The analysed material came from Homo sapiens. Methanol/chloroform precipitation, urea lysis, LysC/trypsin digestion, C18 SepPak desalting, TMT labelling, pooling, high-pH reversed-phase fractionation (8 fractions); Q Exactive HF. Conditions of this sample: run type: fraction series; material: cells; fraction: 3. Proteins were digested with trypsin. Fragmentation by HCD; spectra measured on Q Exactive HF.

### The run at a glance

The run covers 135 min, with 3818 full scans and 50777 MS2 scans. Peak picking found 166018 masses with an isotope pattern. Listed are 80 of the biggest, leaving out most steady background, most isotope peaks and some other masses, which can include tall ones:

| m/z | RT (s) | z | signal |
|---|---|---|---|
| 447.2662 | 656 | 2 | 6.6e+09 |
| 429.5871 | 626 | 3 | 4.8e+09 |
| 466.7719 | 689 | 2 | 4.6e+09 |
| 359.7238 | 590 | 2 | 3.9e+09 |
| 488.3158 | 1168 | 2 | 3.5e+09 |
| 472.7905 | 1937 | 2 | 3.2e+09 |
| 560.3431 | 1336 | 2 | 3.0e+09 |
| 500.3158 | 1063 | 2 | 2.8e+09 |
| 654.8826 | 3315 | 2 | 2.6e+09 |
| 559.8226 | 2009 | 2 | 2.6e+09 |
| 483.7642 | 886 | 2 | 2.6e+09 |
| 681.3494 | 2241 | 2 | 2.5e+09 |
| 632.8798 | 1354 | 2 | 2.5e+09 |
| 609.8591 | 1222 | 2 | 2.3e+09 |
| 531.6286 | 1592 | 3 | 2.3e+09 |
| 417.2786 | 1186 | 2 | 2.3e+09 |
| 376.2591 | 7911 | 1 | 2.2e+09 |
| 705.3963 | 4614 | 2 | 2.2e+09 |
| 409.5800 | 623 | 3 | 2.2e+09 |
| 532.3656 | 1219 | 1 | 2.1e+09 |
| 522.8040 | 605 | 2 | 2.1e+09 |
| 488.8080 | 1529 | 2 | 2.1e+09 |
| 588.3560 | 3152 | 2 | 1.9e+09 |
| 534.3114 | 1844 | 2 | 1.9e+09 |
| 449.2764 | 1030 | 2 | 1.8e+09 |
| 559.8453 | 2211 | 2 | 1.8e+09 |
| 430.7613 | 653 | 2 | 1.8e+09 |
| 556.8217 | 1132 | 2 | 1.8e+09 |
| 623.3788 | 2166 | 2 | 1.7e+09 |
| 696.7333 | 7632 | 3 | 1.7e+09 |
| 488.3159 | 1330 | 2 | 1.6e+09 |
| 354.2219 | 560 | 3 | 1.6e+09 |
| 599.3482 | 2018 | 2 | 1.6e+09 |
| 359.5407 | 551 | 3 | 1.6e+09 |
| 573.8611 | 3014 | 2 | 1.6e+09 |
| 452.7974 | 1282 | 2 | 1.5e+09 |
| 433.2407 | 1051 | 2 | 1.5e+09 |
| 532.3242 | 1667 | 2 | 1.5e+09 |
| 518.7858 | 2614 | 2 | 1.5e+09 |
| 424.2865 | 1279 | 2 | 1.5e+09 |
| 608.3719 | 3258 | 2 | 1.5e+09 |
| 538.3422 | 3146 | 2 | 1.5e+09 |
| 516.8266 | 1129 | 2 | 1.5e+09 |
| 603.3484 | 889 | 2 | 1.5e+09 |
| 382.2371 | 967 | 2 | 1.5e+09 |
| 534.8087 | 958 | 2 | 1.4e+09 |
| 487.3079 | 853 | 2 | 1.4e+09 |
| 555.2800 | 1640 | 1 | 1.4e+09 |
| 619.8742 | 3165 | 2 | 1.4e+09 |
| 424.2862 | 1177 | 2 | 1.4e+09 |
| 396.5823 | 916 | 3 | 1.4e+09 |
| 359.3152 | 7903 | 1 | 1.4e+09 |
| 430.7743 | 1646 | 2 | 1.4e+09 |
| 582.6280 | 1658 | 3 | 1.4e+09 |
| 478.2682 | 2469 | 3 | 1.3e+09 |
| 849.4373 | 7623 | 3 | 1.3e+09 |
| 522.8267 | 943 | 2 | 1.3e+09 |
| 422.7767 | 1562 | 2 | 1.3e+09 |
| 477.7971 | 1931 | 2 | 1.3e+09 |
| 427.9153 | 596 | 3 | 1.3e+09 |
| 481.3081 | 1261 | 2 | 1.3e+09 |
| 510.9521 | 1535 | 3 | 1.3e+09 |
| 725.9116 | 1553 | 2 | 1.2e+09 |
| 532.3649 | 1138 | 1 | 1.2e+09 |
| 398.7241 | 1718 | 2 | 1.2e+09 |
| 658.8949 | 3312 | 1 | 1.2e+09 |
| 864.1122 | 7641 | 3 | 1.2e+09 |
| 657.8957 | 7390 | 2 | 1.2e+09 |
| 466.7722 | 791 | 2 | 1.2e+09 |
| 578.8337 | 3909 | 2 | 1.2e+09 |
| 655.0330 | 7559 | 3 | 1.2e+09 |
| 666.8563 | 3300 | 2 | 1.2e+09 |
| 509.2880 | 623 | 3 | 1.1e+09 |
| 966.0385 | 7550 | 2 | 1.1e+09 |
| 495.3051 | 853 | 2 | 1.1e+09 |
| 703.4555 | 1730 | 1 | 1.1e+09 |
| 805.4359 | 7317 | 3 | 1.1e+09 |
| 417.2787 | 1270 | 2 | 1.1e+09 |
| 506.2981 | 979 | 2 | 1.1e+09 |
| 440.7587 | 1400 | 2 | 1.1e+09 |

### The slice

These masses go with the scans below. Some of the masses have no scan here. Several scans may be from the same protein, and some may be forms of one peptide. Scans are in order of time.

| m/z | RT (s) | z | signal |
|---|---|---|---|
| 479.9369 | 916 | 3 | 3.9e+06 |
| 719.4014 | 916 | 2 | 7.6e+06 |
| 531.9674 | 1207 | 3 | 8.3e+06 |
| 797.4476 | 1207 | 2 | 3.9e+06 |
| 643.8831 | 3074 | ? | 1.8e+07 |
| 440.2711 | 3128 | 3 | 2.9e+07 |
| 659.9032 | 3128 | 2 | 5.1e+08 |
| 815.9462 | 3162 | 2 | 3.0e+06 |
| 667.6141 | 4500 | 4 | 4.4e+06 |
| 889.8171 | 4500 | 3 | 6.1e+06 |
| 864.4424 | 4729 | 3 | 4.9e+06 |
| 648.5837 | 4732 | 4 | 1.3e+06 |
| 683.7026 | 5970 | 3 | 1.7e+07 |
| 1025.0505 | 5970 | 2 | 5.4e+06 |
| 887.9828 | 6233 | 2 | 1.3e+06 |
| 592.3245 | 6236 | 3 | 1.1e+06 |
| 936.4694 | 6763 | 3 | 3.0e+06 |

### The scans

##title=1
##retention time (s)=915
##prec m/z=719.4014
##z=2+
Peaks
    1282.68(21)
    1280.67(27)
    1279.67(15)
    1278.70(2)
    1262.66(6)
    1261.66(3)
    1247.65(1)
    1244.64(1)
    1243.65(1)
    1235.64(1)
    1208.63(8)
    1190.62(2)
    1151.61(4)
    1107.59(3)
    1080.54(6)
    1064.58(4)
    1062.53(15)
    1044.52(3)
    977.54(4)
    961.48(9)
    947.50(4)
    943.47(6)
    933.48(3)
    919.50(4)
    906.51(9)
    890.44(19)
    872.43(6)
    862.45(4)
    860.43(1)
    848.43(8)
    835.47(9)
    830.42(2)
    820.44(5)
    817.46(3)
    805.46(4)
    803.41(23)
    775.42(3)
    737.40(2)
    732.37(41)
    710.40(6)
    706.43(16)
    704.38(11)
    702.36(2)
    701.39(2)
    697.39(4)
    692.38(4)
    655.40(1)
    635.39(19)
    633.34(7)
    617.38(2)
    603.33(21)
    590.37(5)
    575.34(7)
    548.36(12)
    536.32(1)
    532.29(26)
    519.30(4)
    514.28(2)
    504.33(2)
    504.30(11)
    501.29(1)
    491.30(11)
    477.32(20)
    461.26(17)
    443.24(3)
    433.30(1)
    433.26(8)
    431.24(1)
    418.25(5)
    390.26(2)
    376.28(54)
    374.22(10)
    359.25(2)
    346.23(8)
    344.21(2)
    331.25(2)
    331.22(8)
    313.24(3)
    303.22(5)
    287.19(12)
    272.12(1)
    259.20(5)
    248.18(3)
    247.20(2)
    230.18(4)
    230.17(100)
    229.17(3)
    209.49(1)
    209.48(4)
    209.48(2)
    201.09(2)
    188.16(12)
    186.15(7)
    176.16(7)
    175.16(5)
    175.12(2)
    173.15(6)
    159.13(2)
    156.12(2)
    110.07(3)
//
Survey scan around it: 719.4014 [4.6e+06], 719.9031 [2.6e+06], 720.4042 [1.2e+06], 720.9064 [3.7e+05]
Suggested sequence: [+229.1629]-TSTNSQVDK[+229.1629]
Assignment confidence: 99%
Peaks accounted for: y1+ +K[+229.1629] (376.28); y2+ +D (491.30); y3+ +V (590.37); y5+ +SQ (805.46); y6+ +N (919.50); y8+ +ST (1107.59); b1+ +[+229.1629]-T (331.22); b2+ +S (418.25); b3+ +T (519.30); b4+ +N (633.34); b6+ +SQ (848.43); b7+ +V (947.50); b8+ +D (1062.53); y1-NH3+ (359.25); b3-H2O+ (501.29); b5-H2O+ (702.36); b6-H2O+ (830.42); b8-H2O+ (1044.52); a1+ (303.22); a2+ (390.26); a6+ (820.44); precursor-H2O++ (710.40); cleaved tag (230.17)

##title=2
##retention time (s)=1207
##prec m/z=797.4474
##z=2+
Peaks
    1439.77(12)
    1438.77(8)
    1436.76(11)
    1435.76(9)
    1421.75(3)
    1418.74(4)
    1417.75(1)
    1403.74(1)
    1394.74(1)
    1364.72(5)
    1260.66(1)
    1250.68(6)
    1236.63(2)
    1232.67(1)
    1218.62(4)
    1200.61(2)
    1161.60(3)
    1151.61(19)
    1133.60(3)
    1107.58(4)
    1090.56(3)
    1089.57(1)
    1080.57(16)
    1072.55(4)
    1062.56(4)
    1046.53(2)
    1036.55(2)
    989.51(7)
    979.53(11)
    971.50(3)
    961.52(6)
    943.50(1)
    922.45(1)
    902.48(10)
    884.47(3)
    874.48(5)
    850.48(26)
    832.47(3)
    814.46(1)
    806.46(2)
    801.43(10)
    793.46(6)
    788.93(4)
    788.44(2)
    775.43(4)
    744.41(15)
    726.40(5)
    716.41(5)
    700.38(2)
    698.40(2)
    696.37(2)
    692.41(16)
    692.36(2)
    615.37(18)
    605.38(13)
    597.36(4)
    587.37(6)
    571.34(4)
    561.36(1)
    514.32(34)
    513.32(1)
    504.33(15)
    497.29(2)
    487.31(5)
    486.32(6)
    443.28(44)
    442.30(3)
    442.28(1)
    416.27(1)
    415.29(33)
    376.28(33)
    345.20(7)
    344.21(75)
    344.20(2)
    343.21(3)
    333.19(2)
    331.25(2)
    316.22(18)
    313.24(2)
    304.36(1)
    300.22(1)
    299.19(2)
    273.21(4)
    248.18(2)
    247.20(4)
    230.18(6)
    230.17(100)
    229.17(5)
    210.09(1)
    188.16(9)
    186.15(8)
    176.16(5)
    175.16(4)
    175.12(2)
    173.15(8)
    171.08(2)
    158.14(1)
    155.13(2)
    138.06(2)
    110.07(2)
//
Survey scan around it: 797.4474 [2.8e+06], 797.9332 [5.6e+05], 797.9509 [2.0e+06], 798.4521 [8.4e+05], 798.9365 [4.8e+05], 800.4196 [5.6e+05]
Suggested sequence: [+229.1629]-NVATEGTSTQK[+229.1629]
Assignment confidence: 99%
Peaks accounted for: y1+ +K[+229.1629] (376.28); y2+ +Q (504.33); y3+ +T (605.38); y4+ +S (692.41); y5+ +T (793.46); y6+ +G (850.48); y7+ +E (979.53); y8+ +T (1080.57); y9+ +A (1151.61); y10+ +V (1250.68); b1+ +[+229.1629]-N (344.21); b2+ +V (443.28); b3+ +A (514.32); b4+ +T (615.37); b5+ +E (744.41); b6+ +G (801.43); b7+ +T (902.48); b8+ +S (989.51); b9+ +T (1090.56); b10+ +Q (1218.62); y2-NH3+ (487.31); y3-H2O+ (587.37); y6-H2O+ (832.47); y7-H2O+ (961.52); y8-H2O+ (1062.56); y9-H2O+ (1133.60); y10-H2O+ (1232.67); b3-NH3+ (497.29); b4-H2O+ (597.36); b5-H2O+ (726.40); b7-H2O+ (884.47); b8-H2O+ (971.50); b9-H2O+ (1072.55); b10-H2O+ (1200.61); a1+ (316.22); a2+ (415.29); a3+ (486.32); a5+ (716.41); a7+ (874.48); precursor-H2O++ (788.44); precursor-NH3++ (788.93); cleaved tag (230.17)

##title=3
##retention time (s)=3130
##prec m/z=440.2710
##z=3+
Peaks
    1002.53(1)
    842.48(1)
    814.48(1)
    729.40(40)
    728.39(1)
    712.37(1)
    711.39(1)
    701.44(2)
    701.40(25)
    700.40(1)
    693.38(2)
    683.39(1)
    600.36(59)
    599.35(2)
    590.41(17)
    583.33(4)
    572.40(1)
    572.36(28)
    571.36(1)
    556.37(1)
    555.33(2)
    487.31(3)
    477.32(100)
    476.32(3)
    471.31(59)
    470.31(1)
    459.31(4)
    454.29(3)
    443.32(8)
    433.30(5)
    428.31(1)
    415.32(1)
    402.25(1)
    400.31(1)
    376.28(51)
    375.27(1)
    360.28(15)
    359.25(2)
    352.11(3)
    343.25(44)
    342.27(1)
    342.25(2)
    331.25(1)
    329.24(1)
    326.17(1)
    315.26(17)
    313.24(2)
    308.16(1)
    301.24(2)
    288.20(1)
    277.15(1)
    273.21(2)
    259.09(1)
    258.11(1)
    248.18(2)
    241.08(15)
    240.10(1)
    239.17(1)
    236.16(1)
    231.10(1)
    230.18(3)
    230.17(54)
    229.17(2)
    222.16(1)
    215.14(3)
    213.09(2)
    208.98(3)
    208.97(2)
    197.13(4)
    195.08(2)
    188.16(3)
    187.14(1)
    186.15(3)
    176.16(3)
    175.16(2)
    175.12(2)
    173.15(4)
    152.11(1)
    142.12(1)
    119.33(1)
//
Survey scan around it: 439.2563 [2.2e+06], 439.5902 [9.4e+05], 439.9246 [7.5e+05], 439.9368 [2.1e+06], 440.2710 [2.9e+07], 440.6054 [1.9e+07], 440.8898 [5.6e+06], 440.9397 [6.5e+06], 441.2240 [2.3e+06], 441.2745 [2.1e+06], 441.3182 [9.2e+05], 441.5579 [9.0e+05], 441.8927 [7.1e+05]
Suggested sequence: [+229.1629]-LQEEITK[+229.1629]
Assignment confidence: 95%
Peaks accounted for: y1+ +K[+229.1629] (376.28); y2+ +T (477.32); y2++ (239.17); y3+ +I (590.41); b1+ +[+229.1629]-L (343.25); b2+ +Q (471.31); b3+ +E (600.36); b4+ +E (729.40); b5+ +I (842.48); y1-NH3+ (359.25); y2-H2O+ (459.31); y3-H2O+ (572.40); y4-H2O+ (701.44); b2-NH3+ (454.29); b3-NH3+ (583.33); b4-H2O+ (711.39); b4-NH3+ (712.37); a1+ (315.26); a2+ (443.32); a3+ (572.36); a4+ (701.40); a5+ (814.48); internal IT-CO (187.14); internal IT-H2O (197.13); internal IT (215.14); internal EE-CO (231.10); internal QE-H2O (240.10); internal EE-H2O (241.08); internal QE (258.11); internal EE (259.09); cleaved tag (230.17)

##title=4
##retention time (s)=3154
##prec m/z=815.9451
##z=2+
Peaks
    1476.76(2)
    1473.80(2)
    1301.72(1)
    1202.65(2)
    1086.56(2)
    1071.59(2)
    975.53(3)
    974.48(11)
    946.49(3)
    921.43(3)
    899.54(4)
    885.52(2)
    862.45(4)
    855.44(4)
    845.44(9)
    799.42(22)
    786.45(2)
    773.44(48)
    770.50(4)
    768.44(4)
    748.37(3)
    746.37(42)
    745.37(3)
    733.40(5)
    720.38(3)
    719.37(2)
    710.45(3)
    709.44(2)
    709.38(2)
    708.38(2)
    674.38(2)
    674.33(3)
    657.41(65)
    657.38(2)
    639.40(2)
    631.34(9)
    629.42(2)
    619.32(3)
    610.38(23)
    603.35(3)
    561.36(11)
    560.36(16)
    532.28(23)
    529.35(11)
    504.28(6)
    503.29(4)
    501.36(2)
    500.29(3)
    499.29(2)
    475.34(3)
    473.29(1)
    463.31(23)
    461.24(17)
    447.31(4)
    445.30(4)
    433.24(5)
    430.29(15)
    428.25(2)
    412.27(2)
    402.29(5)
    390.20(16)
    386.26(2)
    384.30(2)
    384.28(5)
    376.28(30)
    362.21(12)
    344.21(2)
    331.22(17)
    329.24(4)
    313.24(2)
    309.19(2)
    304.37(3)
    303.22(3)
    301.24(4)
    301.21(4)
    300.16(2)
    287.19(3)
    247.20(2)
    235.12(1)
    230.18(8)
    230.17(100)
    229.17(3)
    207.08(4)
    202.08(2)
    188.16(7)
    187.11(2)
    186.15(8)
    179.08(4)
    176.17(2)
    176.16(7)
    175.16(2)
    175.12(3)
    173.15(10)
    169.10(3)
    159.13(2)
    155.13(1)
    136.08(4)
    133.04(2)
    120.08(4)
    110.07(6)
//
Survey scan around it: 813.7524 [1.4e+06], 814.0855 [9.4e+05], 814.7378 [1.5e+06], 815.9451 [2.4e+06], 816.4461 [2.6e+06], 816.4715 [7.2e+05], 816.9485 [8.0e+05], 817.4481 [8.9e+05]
Suggested sequence: [+229.1629]-C[+57.0215]AAVDVEPPSK[+229.1629]
Assignment confidence: 99%
Peaks accounted for: y1+ +K[+229.1629] (376.28); y2+ +S (463.31); y3+ +P (560.36); y4+ +P (657.41); y5+ +E (786.45); y6+ +V (885.52); b1+ +[+229.1629]-C[+57.0215] (390.20); b2+ +A (461.24); b3+ +A (532.28); b4+ +V (631.34); b5+ +D (746.37); b6+ +V (845.44); b7+ +E (974.48); y2-H2O+ (445.30); y4-H2O+ (639.40); y5-H2O+ (768.44); a1+ (362.21); a2+ (433.24); a3+ (504.28); a4+ (603.35); a7+ (946.49); imm. C(cam) (133.04); cleaved tag (230.17)

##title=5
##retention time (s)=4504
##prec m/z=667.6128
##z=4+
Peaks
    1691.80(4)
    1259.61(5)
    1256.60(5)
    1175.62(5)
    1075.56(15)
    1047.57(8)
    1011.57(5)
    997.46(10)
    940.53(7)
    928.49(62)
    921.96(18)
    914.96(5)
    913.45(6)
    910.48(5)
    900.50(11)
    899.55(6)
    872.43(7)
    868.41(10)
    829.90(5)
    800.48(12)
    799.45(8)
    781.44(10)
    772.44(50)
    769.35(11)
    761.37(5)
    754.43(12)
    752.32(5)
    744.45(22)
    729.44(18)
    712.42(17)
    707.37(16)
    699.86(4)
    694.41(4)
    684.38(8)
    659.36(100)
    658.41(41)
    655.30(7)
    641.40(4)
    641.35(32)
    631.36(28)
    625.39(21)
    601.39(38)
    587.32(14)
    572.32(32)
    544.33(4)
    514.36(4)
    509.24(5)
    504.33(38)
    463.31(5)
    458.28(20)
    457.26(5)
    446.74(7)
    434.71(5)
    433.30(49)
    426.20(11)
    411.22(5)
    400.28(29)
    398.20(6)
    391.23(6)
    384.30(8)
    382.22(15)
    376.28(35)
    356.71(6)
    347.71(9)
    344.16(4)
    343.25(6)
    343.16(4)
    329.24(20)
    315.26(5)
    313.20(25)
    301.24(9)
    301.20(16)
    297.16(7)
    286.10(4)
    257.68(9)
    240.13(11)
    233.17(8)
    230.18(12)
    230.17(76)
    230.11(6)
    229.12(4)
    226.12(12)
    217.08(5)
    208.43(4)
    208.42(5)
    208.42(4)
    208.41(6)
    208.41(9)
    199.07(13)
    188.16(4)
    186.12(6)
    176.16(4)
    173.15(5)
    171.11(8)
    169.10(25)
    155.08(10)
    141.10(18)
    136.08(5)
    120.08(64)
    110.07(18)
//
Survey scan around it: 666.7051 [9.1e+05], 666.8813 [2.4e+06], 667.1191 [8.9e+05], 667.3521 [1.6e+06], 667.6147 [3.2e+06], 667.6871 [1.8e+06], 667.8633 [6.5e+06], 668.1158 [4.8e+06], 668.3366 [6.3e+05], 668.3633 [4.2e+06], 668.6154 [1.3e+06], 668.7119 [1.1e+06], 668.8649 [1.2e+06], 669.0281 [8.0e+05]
Suggested sequence: [+229.1629]-VENSIPAAGETQNVEVAAGPAGK[+229.1629]
Assignment confidence: 99%
Peaks accounted for: y1+ +K[+229.1629] (376.28); y2+ +G (433.30); y3+ +A (504.33); y4+ +P (601.39); y4++ (301.20); y5+ +G (658.41); y6+ +A (729.44); y7+ +A (800.48); y8+ +V (899.55); b1+ +[+229.1629]-V (329.24); b2+ +E (458.28); b3+ +N (572.32); b4+ +S (659.36); b5+ +I (772.44); b7+ +PA (940.53); b8+ +A (1011.57); y6-NH3+ (712.42); y6-NH3++ (356.71); b4-H2O+ (641.35); b5-H2O+ (754.43); a1+ (301.24); a3+ (544.33); a4+ (631.36); a5+ (744.45); internal AGP (226.12); internal PAA (240.13); internal PAAG (297.16); internal NVE (343.16); internal TQN (344.16); internal PAAGE (426.20); cleaved tag (230.17)

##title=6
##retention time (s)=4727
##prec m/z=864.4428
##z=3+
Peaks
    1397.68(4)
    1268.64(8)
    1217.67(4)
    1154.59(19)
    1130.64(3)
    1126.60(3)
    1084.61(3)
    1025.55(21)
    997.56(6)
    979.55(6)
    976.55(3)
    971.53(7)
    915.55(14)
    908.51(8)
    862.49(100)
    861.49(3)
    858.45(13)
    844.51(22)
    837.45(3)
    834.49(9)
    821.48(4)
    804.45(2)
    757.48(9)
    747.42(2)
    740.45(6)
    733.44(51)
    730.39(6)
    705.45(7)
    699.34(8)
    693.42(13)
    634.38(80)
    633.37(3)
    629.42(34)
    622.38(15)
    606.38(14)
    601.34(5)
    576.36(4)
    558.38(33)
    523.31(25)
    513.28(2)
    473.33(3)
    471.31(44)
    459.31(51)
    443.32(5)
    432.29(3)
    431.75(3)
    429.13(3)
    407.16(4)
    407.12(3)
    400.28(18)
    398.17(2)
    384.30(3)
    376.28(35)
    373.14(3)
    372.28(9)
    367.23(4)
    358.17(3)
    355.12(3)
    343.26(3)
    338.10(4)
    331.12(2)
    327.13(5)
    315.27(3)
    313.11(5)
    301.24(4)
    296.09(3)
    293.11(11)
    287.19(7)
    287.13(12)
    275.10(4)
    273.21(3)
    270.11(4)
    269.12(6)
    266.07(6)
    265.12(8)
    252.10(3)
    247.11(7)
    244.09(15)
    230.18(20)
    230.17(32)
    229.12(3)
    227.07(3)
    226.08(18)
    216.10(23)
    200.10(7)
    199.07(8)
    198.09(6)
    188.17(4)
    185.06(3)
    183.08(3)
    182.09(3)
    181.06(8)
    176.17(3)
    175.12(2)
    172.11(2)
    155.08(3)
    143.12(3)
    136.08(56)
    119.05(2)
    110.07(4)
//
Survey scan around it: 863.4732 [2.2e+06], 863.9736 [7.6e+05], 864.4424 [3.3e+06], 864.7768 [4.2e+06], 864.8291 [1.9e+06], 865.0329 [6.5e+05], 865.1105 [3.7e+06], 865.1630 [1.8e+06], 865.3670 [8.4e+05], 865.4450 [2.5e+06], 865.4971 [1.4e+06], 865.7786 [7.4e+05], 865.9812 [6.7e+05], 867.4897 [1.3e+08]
Suggested sequence: [+229.1629]-GLAYVEYENESQASQAVM[+15.9949]K[+229.1629]
Assignment confidence: 99%
Peaks accounted for: y1+ +K[+229.1629] (376.28); y2+ +M[+15.9949] (523.31); y3+ +V (622.38); y4+ +A (693.42); y5+ +Q (821.48); y6+ +S (908.51); y7+ +A (979.55); b1+ +[+229.1629]-G (287.19); b2+ +L (400.28); b3+ +A (471.31); b4+ +Y (634.38); b5+ +V (733.44); b6+ +E (862.49); b7+ +Y (1025.55); b8+ +E (1154.59); b9+ +N (1268.64); b10+ +E (1397.68); y2-CH4SO+ (459.31); y3-CH4SO+ (558.38); y4-CH4SO+ (629.42); y5-CH4SO+ (757.48); y5-NH3+ (804.45); y6-CH4SO+ (844.51); y7-CH4SO+ (915.55); y9-CH4SO+ (1130.64); a2+ (372.28); a3+ (443.32); a4+ (606.38); a5+ (705.45); a6+ (834.49); a7+ (997.56); a8+ (1126.60); internal QA-CO (172.11); internal SQ-H2O (198.09); internal QA (200.10); internal SQ (216.10); internal EN-H2O (226.08); internal VE (229.12); internal EN (244.09); internal EY-CO (265.12); internal SQA-H2O (269.12); internal EY-H2O (275.10); internal SQA (287.13); internal EY (293.11); internal NES-H2O (313.11); internal NES (331.12); internal ENE-H2O (355.12); internal ASQA (358.17); internal ENE (373.14); internal YEN (407.16); imm. Y (136.08); cleaved tag (230.17)

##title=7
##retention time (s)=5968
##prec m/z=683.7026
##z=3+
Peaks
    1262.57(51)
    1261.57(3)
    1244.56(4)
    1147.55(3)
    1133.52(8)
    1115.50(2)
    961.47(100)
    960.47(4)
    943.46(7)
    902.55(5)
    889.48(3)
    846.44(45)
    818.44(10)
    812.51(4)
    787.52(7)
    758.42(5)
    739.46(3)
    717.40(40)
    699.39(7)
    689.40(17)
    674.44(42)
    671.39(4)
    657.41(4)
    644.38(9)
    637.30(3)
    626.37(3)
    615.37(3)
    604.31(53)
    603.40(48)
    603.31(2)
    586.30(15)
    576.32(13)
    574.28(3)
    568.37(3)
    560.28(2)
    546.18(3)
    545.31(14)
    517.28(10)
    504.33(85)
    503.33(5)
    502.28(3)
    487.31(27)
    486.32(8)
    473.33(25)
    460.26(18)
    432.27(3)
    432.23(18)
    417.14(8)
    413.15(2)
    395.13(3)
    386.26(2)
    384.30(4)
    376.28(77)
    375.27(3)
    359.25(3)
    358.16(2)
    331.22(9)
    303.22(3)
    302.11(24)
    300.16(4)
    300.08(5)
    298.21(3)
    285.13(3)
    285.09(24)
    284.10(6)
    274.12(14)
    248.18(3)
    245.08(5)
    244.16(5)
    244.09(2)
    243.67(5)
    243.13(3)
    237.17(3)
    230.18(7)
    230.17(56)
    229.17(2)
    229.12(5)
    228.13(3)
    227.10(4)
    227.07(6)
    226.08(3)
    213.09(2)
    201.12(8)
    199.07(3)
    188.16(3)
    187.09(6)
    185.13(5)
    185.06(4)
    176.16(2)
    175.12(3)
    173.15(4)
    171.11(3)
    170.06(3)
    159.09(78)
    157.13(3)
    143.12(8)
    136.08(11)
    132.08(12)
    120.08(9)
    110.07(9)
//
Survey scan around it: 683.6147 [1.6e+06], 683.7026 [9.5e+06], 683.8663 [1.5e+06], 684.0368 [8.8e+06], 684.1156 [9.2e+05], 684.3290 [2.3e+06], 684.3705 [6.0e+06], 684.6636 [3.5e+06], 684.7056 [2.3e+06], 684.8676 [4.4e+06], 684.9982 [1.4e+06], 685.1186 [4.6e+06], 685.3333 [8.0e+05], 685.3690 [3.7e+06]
Suggested sequence: [+229.1629]-TEGSLEDWDIAVQK[+229.1629]
Assignment confidence: 99%
Peaks accounted for: y1+ +K[+229.1629] (376.28); y2+ +Q (504.33); y3+ +V (603.40); y4+ +A (674.44); y5+ +I (787.52); y6+ +D (902.55); b1+ +[+229.1629]-T (331.22); b2+ +E (460.26); b3+ +G (517.28); b4+ +S (604.31); b5+ +L (717.40); b6+ +E (846.44); b7+ +D (961.47); b8+ +W (1147.55); b9+ +D (1262.57); y1-NH3+ (359.25); y2-H2O+ (486.32); y2-NH3+ (487.31); y2-NH3++ (244.16); y4-NH3+ (657.41); b4-H2O+ (586.30); b5-H2O+ (699.39); b7-H2O+ (943.46); b9-H2O+ (1244.56); a1+ (303.22); a2+ (432.27); a4+ (576.32); a5+ (689.40); a6+ (818.44); internal AV-CO (143.12); internal IA-CO (157.13); internal AV (171.11); internal IA (185.13); internal SL (201.12); internal ED-H2O (227.07); internal VQ (228.13); internal DI (229.12); internal LE (243.13); internal ED (245.08); internal DW-CO (274.12); internal DIA (300.16); internal DW (302.11); internal LED (358.16); internal DWD (417.14); internal EDWD (546.18); imm. W (159.09); cleaved tag (230.17)

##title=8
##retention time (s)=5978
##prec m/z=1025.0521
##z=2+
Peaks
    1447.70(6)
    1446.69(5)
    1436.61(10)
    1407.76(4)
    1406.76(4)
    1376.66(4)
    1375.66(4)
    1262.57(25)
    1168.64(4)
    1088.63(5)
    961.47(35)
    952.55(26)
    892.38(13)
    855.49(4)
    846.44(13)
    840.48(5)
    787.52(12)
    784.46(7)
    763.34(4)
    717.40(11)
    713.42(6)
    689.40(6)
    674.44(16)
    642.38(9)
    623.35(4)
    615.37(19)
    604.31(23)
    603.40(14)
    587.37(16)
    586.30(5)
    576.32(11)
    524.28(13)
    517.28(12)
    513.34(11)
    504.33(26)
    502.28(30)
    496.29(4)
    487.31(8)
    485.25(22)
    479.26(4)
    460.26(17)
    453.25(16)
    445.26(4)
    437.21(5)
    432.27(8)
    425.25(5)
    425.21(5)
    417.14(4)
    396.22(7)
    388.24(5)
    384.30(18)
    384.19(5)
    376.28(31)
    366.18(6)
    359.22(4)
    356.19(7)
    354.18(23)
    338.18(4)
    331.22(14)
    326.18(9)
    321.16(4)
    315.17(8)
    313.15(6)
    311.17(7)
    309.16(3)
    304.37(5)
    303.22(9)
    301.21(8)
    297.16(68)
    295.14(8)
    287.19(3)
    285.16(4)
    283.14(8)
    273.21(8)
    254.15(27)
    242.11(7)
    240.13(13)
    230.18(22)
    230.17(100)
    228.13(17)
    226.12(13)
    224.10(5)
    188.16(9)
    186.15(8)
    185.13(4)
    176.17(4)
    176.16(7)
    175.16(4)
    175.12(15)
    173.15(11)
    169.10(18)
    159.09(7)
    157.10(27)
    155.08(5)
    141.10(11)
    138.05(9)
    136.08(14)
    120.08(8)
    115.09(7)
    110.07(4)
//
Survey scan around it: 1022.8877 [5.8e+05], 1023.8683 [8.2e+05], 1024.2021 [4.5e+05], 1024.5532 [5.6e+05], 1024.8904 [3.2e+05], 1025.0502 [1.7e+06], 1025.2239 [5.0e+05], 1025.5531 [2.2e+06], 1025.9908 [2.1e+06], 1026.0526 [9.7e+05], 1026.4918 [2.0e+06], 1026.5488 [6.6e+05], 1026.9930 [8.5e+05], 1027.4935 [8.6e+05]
The same neutral mass as scan 7, at another charge and at about the same time. Shared peaks include that scan's b6+, b7+, b9+, y1+, y2+, y3+, y4+ and y5+.
Suggested sequence: [+229.1629]-TEGSLEDWDIAVQK[+229.1629]
Assignment confidence: 99%
Peaks accounted for: y1+ +K[+229.1629] (376.28); y2+ +Q (504.33); y3+ +V (603.40); y4+ +A (674.44); y5+ +I (787.52); y7+ +WD (1088.63); b1+ +[+229.1629]-T (331.22); b2+ +E (460.26); b3+ +G (517.28); b4+ +S (604.31); b5+ +L (717.40); b6+ +E (846.44); b7+ +D (961.47); b9+ +WD (1262.57); b10+ +I (1375.66); b11+ +A (1446.69); y2-NH3+ (487.31); b4-H2O+ (586.30); a1+ (303.22); a2+ (432.27); a4+ (576.32); a5+ (689.40); internal DWD (417.14); imm. W (159.09); cleaved tag (230.17); b10+ M+1 (1376.66); b11+ M+1 (1447.70)
Likely co-fragmented peptide: [+229.1629]-ASGGLPQFGDEYDFYR/2 at m/z 1025.99, with y1+ (175.12); y2+ (338.18); b2+ (388.24); b3+ (445.26); y3+ (485.25); b4+ (502.28); b5+ (615.37); y5+ (763.34); b7+ (840.48); y6+ (892.38); y11+ (1436.61)

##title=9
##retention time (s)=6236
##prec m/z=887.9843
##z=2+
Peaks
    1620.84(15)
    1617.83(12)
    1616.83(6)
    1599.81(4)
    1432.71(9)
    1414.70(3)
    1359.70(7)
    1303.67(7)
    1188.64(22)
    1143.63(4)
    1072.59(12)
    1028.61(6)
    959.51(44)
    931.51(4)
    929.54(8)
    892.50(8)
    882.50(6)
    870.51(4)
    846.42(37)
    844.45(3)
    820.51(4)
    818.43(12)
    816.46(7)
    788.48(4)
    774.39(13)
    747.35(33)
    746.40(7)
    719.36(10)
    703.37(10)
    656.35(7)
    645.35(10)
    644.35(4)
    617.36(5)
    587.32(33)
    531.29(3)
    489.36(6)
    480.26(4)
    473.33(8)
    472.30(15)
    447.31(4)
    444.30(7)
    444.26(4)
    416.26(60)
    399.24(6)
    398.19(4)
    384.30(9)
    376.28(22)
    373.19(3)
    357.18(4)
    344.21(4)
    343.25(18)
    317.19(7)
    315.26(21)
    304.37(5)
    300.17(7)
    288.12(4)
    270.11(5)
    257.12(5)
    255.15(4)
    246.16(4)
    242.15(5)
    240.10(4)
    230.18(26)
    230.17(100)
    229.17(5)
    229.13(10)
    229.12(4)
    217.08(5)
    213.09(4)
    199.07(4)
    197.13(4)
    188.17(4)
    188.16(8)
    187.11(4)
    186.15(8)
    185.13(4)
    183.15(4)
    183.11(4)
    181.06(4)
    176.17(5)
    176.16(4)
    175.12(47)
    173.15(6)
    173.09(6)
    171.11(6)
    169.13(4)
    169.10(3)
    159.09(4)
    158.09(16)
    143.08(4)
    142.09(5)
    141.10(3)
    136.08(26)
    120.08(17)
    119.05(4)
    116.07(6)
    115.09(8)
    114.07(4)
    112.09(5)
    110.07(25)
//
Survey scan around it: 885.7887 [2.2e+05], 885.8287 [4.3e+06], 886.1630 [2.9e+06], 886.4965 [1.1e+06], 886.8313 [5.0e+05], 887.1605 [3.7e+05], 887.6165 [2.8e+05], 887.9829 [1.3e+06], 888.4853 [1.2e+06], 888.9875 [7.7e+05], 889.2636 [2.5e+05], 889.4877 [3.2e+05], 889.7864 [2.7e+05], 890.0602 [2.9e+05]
Suggested sequence: [+229.1629]-LEDC[+57.0215]VLLATDVAAR
Assignment confidence: 99%
Peaks accounted for: y1+ +R (175.12); y2+ +A (246.16); y3+ +A (317.19); y4+ +V (416.26); y5+ +D (531.29); y7+ +AT (703.37); y8+ +L (816.46); y9+ +L (929.54); y10+ +V (1028.61); y11+ +C[+57.0215] (1188.64); y12+ +D (1303.67); y13+ +E (1432.71); b1+ +[+229.1629]-L (343.25); b2+ +E (472.30); b3+ +D (587.32); b4+ +C[+57.0215] (747.35); b5+ +V (846.42); b6+ +L (959.51); b7+ +L (1072.59); b8+ +A (1143.63); b10+ +TD (1359.70); y1-NH3+ (158.09); y2-NH3+ (229.13); y3-NH3+ (300.17); y4-NH3+ (399.24); y13-H2O+ (1414.70); a1+ (315.26); a2+ (444.30); a4+ (719.36); a5+ (818.43); a6+ (931.51); internal AA-CO (115.09); internal AA (143.08); internal VA (171.11); internal AT (173.09); internal LA (185.13); internal TD-H2O (199.07); internal TD (217.08); internal VAA (242.15); internal ATD-H2O (270.11); internal ATD (288.12); internal DVAA (357.18); internal C[+57.0215]VL (373.19); imm. R-NH3 (112.09); cleaved tag (230.17)

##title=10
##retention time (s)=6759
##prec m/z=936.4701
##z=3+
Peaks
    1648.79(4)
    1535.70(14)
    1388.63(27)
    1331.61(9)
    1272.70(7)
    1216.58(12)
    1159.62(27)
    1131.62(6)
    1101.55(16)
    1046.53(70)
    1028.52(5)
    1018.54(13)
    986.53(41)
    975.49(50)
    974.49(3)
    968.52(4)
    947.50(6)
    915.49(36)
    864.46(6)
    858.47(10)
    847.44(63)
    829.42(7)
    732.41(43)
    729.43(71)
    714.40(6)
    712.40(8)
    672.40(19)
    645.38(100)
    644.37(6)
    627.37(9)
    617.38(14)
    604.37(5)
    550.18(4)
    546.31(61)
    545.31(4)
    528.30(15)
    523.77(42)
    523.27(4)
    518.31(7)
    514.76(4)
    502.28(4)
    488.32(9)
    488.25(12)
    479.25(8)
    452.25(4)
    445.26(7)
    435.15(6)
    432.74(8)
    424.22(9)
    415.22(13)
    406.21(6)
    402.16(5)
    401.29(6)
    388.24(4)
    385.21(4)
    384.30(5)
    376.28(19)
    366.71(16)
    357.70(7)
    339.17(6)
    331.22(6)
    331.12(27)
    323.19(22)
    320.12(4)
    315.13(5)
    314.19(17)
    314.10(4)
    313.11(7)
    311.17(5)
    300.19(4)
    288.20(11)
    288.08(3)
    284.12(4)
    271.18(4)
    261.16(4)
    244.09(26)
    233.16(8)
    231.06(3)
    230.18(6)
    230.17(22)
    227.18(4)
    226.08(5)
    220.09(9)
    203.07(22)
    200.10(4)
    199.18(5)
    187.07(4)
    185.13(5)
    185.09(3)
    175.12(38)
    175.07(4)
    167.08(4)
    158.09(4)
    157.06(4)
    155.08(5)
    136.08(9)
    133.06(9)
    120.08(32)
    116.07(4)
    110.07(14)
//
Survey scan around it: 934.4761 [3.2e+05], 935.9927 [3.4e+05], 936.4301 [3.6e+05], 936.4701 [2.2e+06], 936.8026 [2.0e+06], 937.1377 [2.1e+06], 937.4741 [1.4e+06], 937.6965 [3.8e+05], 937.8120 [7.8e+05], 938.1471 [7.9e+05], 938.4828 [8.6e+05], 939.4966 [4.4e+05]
Suggested sequence: [+229.1629]-TGGTVSDQALLFGDDDAGEGPSSLIR
Assignment confidence: 99%
Peaks accounted for: y1+ +R (175.12); y2+ +I (288.20); y3+ +L (401.29); y4+ +S (488.32); y6+ +PS (672.40); y7+ +G (729.43); y8+ +E (858.47); y9+ +G (915.49); y10+ +A (986.53); y11+ +D (1101.55); y12+ +D (1216.58); y13+ +D (1331.61); y14+ +G (1388.63); y15+ +F (1535.70); y16+ +L (1648.79); b1+ +[+229.1629]-T (331.22); b2+ +G (388.24); b3+ +G (445.26); b4+ +T (546.31); b5+ +V (645.38); b6+ +S (732.41); b7+ +D (847.44); b8+ +Q (975.49); b9+ +A (1046.53); b10+ +L (1159.62); b11+ +L (1272.70); y1-NH3+ (158.09); y2-NH3+ (271.18); y7-NH3+ (712.40); y10-H2O+ (968.52); b4-H2O+ (528.30); b5-H2O+ (627.37); b6-H2O+ (714.40); b7-H2O+ (829.42); b9-H2O+ (1028.52); a4+ (518.31); a5+ (617.38); a8+ (947.50); a9+ (1018.54); a10+ (1131.62); internal GP (155.08); internal SS-H2O (157.06); internal PS-H2O (167.08); internal SS (175.07); internal PS (185.09); internal AL (185.13); internal DA (187.07); internal LL-CO (199.18); internal QA (200.10); internal SD (203.07); internal LL (227.18); internal DD (231.06); internal LF-CO (233.16); internal DQ (244.09); internal LF (261.16); internal EGP (284.12); internal GDD (288.08); internal SDQ-H2O (313.11); internal DQA (315.13); internal FGD (320.12); internal SDQ (331.12); internal PSSL (385.21); internal SDQA (402.16); internal FGDD (435.15); imm. F (120.08); cleaved tag (230.17)

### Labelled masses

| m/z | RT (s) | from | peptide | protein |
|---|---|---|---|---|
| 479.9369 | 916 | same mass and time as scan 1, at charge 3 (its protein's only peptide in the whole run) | [+229.1629]-TSTNSQVDK[+229.1629] | SERINC3 (rests on one peptide) |
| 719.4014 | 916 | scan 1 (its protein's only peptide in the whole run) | [+229.1629]-TSTNSQVDK[+229.1629] | SERINC3 (rests on one peptide) |
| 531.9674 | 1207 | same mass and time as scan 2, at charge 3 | [+229.1629]-NVATEGTSTQK[+229.1629] | DDX24 |
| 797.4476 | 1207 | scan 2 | [+229.1629]-NVATEGTSTQK[+229.1629] | DDX24 |
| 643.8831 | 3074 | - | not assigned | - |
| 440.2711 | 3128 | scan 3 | [+229.1629]-LQEEITK[+229.1629] | USP14 (or a close relative) |
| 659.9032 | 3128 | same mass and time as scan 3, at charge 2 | [+229.1629]-LQEEITK[+229.1629] | USP14 (or a close relative) |
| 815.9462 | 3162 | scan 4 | [+229.1629]-C[+57.0215]AAVDVEPPSK[+229.1629] | SART3 |
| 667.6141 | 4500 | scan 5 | [+229.1629]-VENSIPAAGETQNVEVAAGPAGK[+229.1629] | SART3 |
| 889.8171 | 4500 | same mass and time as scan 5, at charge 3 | [+229.1629]-VENSIPAAGETQNVEVAAGPAGK[+229.1629] | SART3 |
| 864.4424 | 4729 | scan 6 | [+229.1629]-GLAYVEYENESQASQAVM[+15.9949]K[+229.1629] | SART3 |
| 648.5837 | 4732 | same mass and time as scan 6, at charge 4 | [+229.1629]-GLAYVEYENESQASQAVM[+15.9949]K[+229.1629] | SART3 |
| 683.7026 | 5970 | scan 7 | [+229.1629]-TEGSLEDWDIAVQK[+229.1629] | SART3 |
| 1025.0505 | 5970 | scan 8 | [+229.1629]-TEGSLEDWDIAVQK[+229.1629] | SART3 |
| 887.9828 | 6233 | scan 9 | [+229.1629]-LEDC[+57.0215]VLLATDVAAR | DDX24 |
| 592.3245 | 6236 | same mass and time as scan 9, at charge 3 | [+229.1629]-LEDC[+57.0215]VLLATDVAAR | DDX24 |
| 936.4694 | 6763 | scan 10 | [+229.1629]-TGGTVSDQALLFGDDDAGEGPSSLIR | DDX24 |

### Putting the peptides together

- Scans 2, 9 and 10: 3 peptides of ATP-dependent RNA helicase DDX24 (DDX24, Q9GZR7). These scans cover residues 106-116, 321-346 and 636-649 of its 859 residues.
- Scans 4, 5, 6, 7 and 8: 4 peptides of Spliceosome associated factor 3, U4/U6 recycling protein (SART3, Q15020). These scans cover residues 555-568, 647-680 and 842-860 of its 963 residues.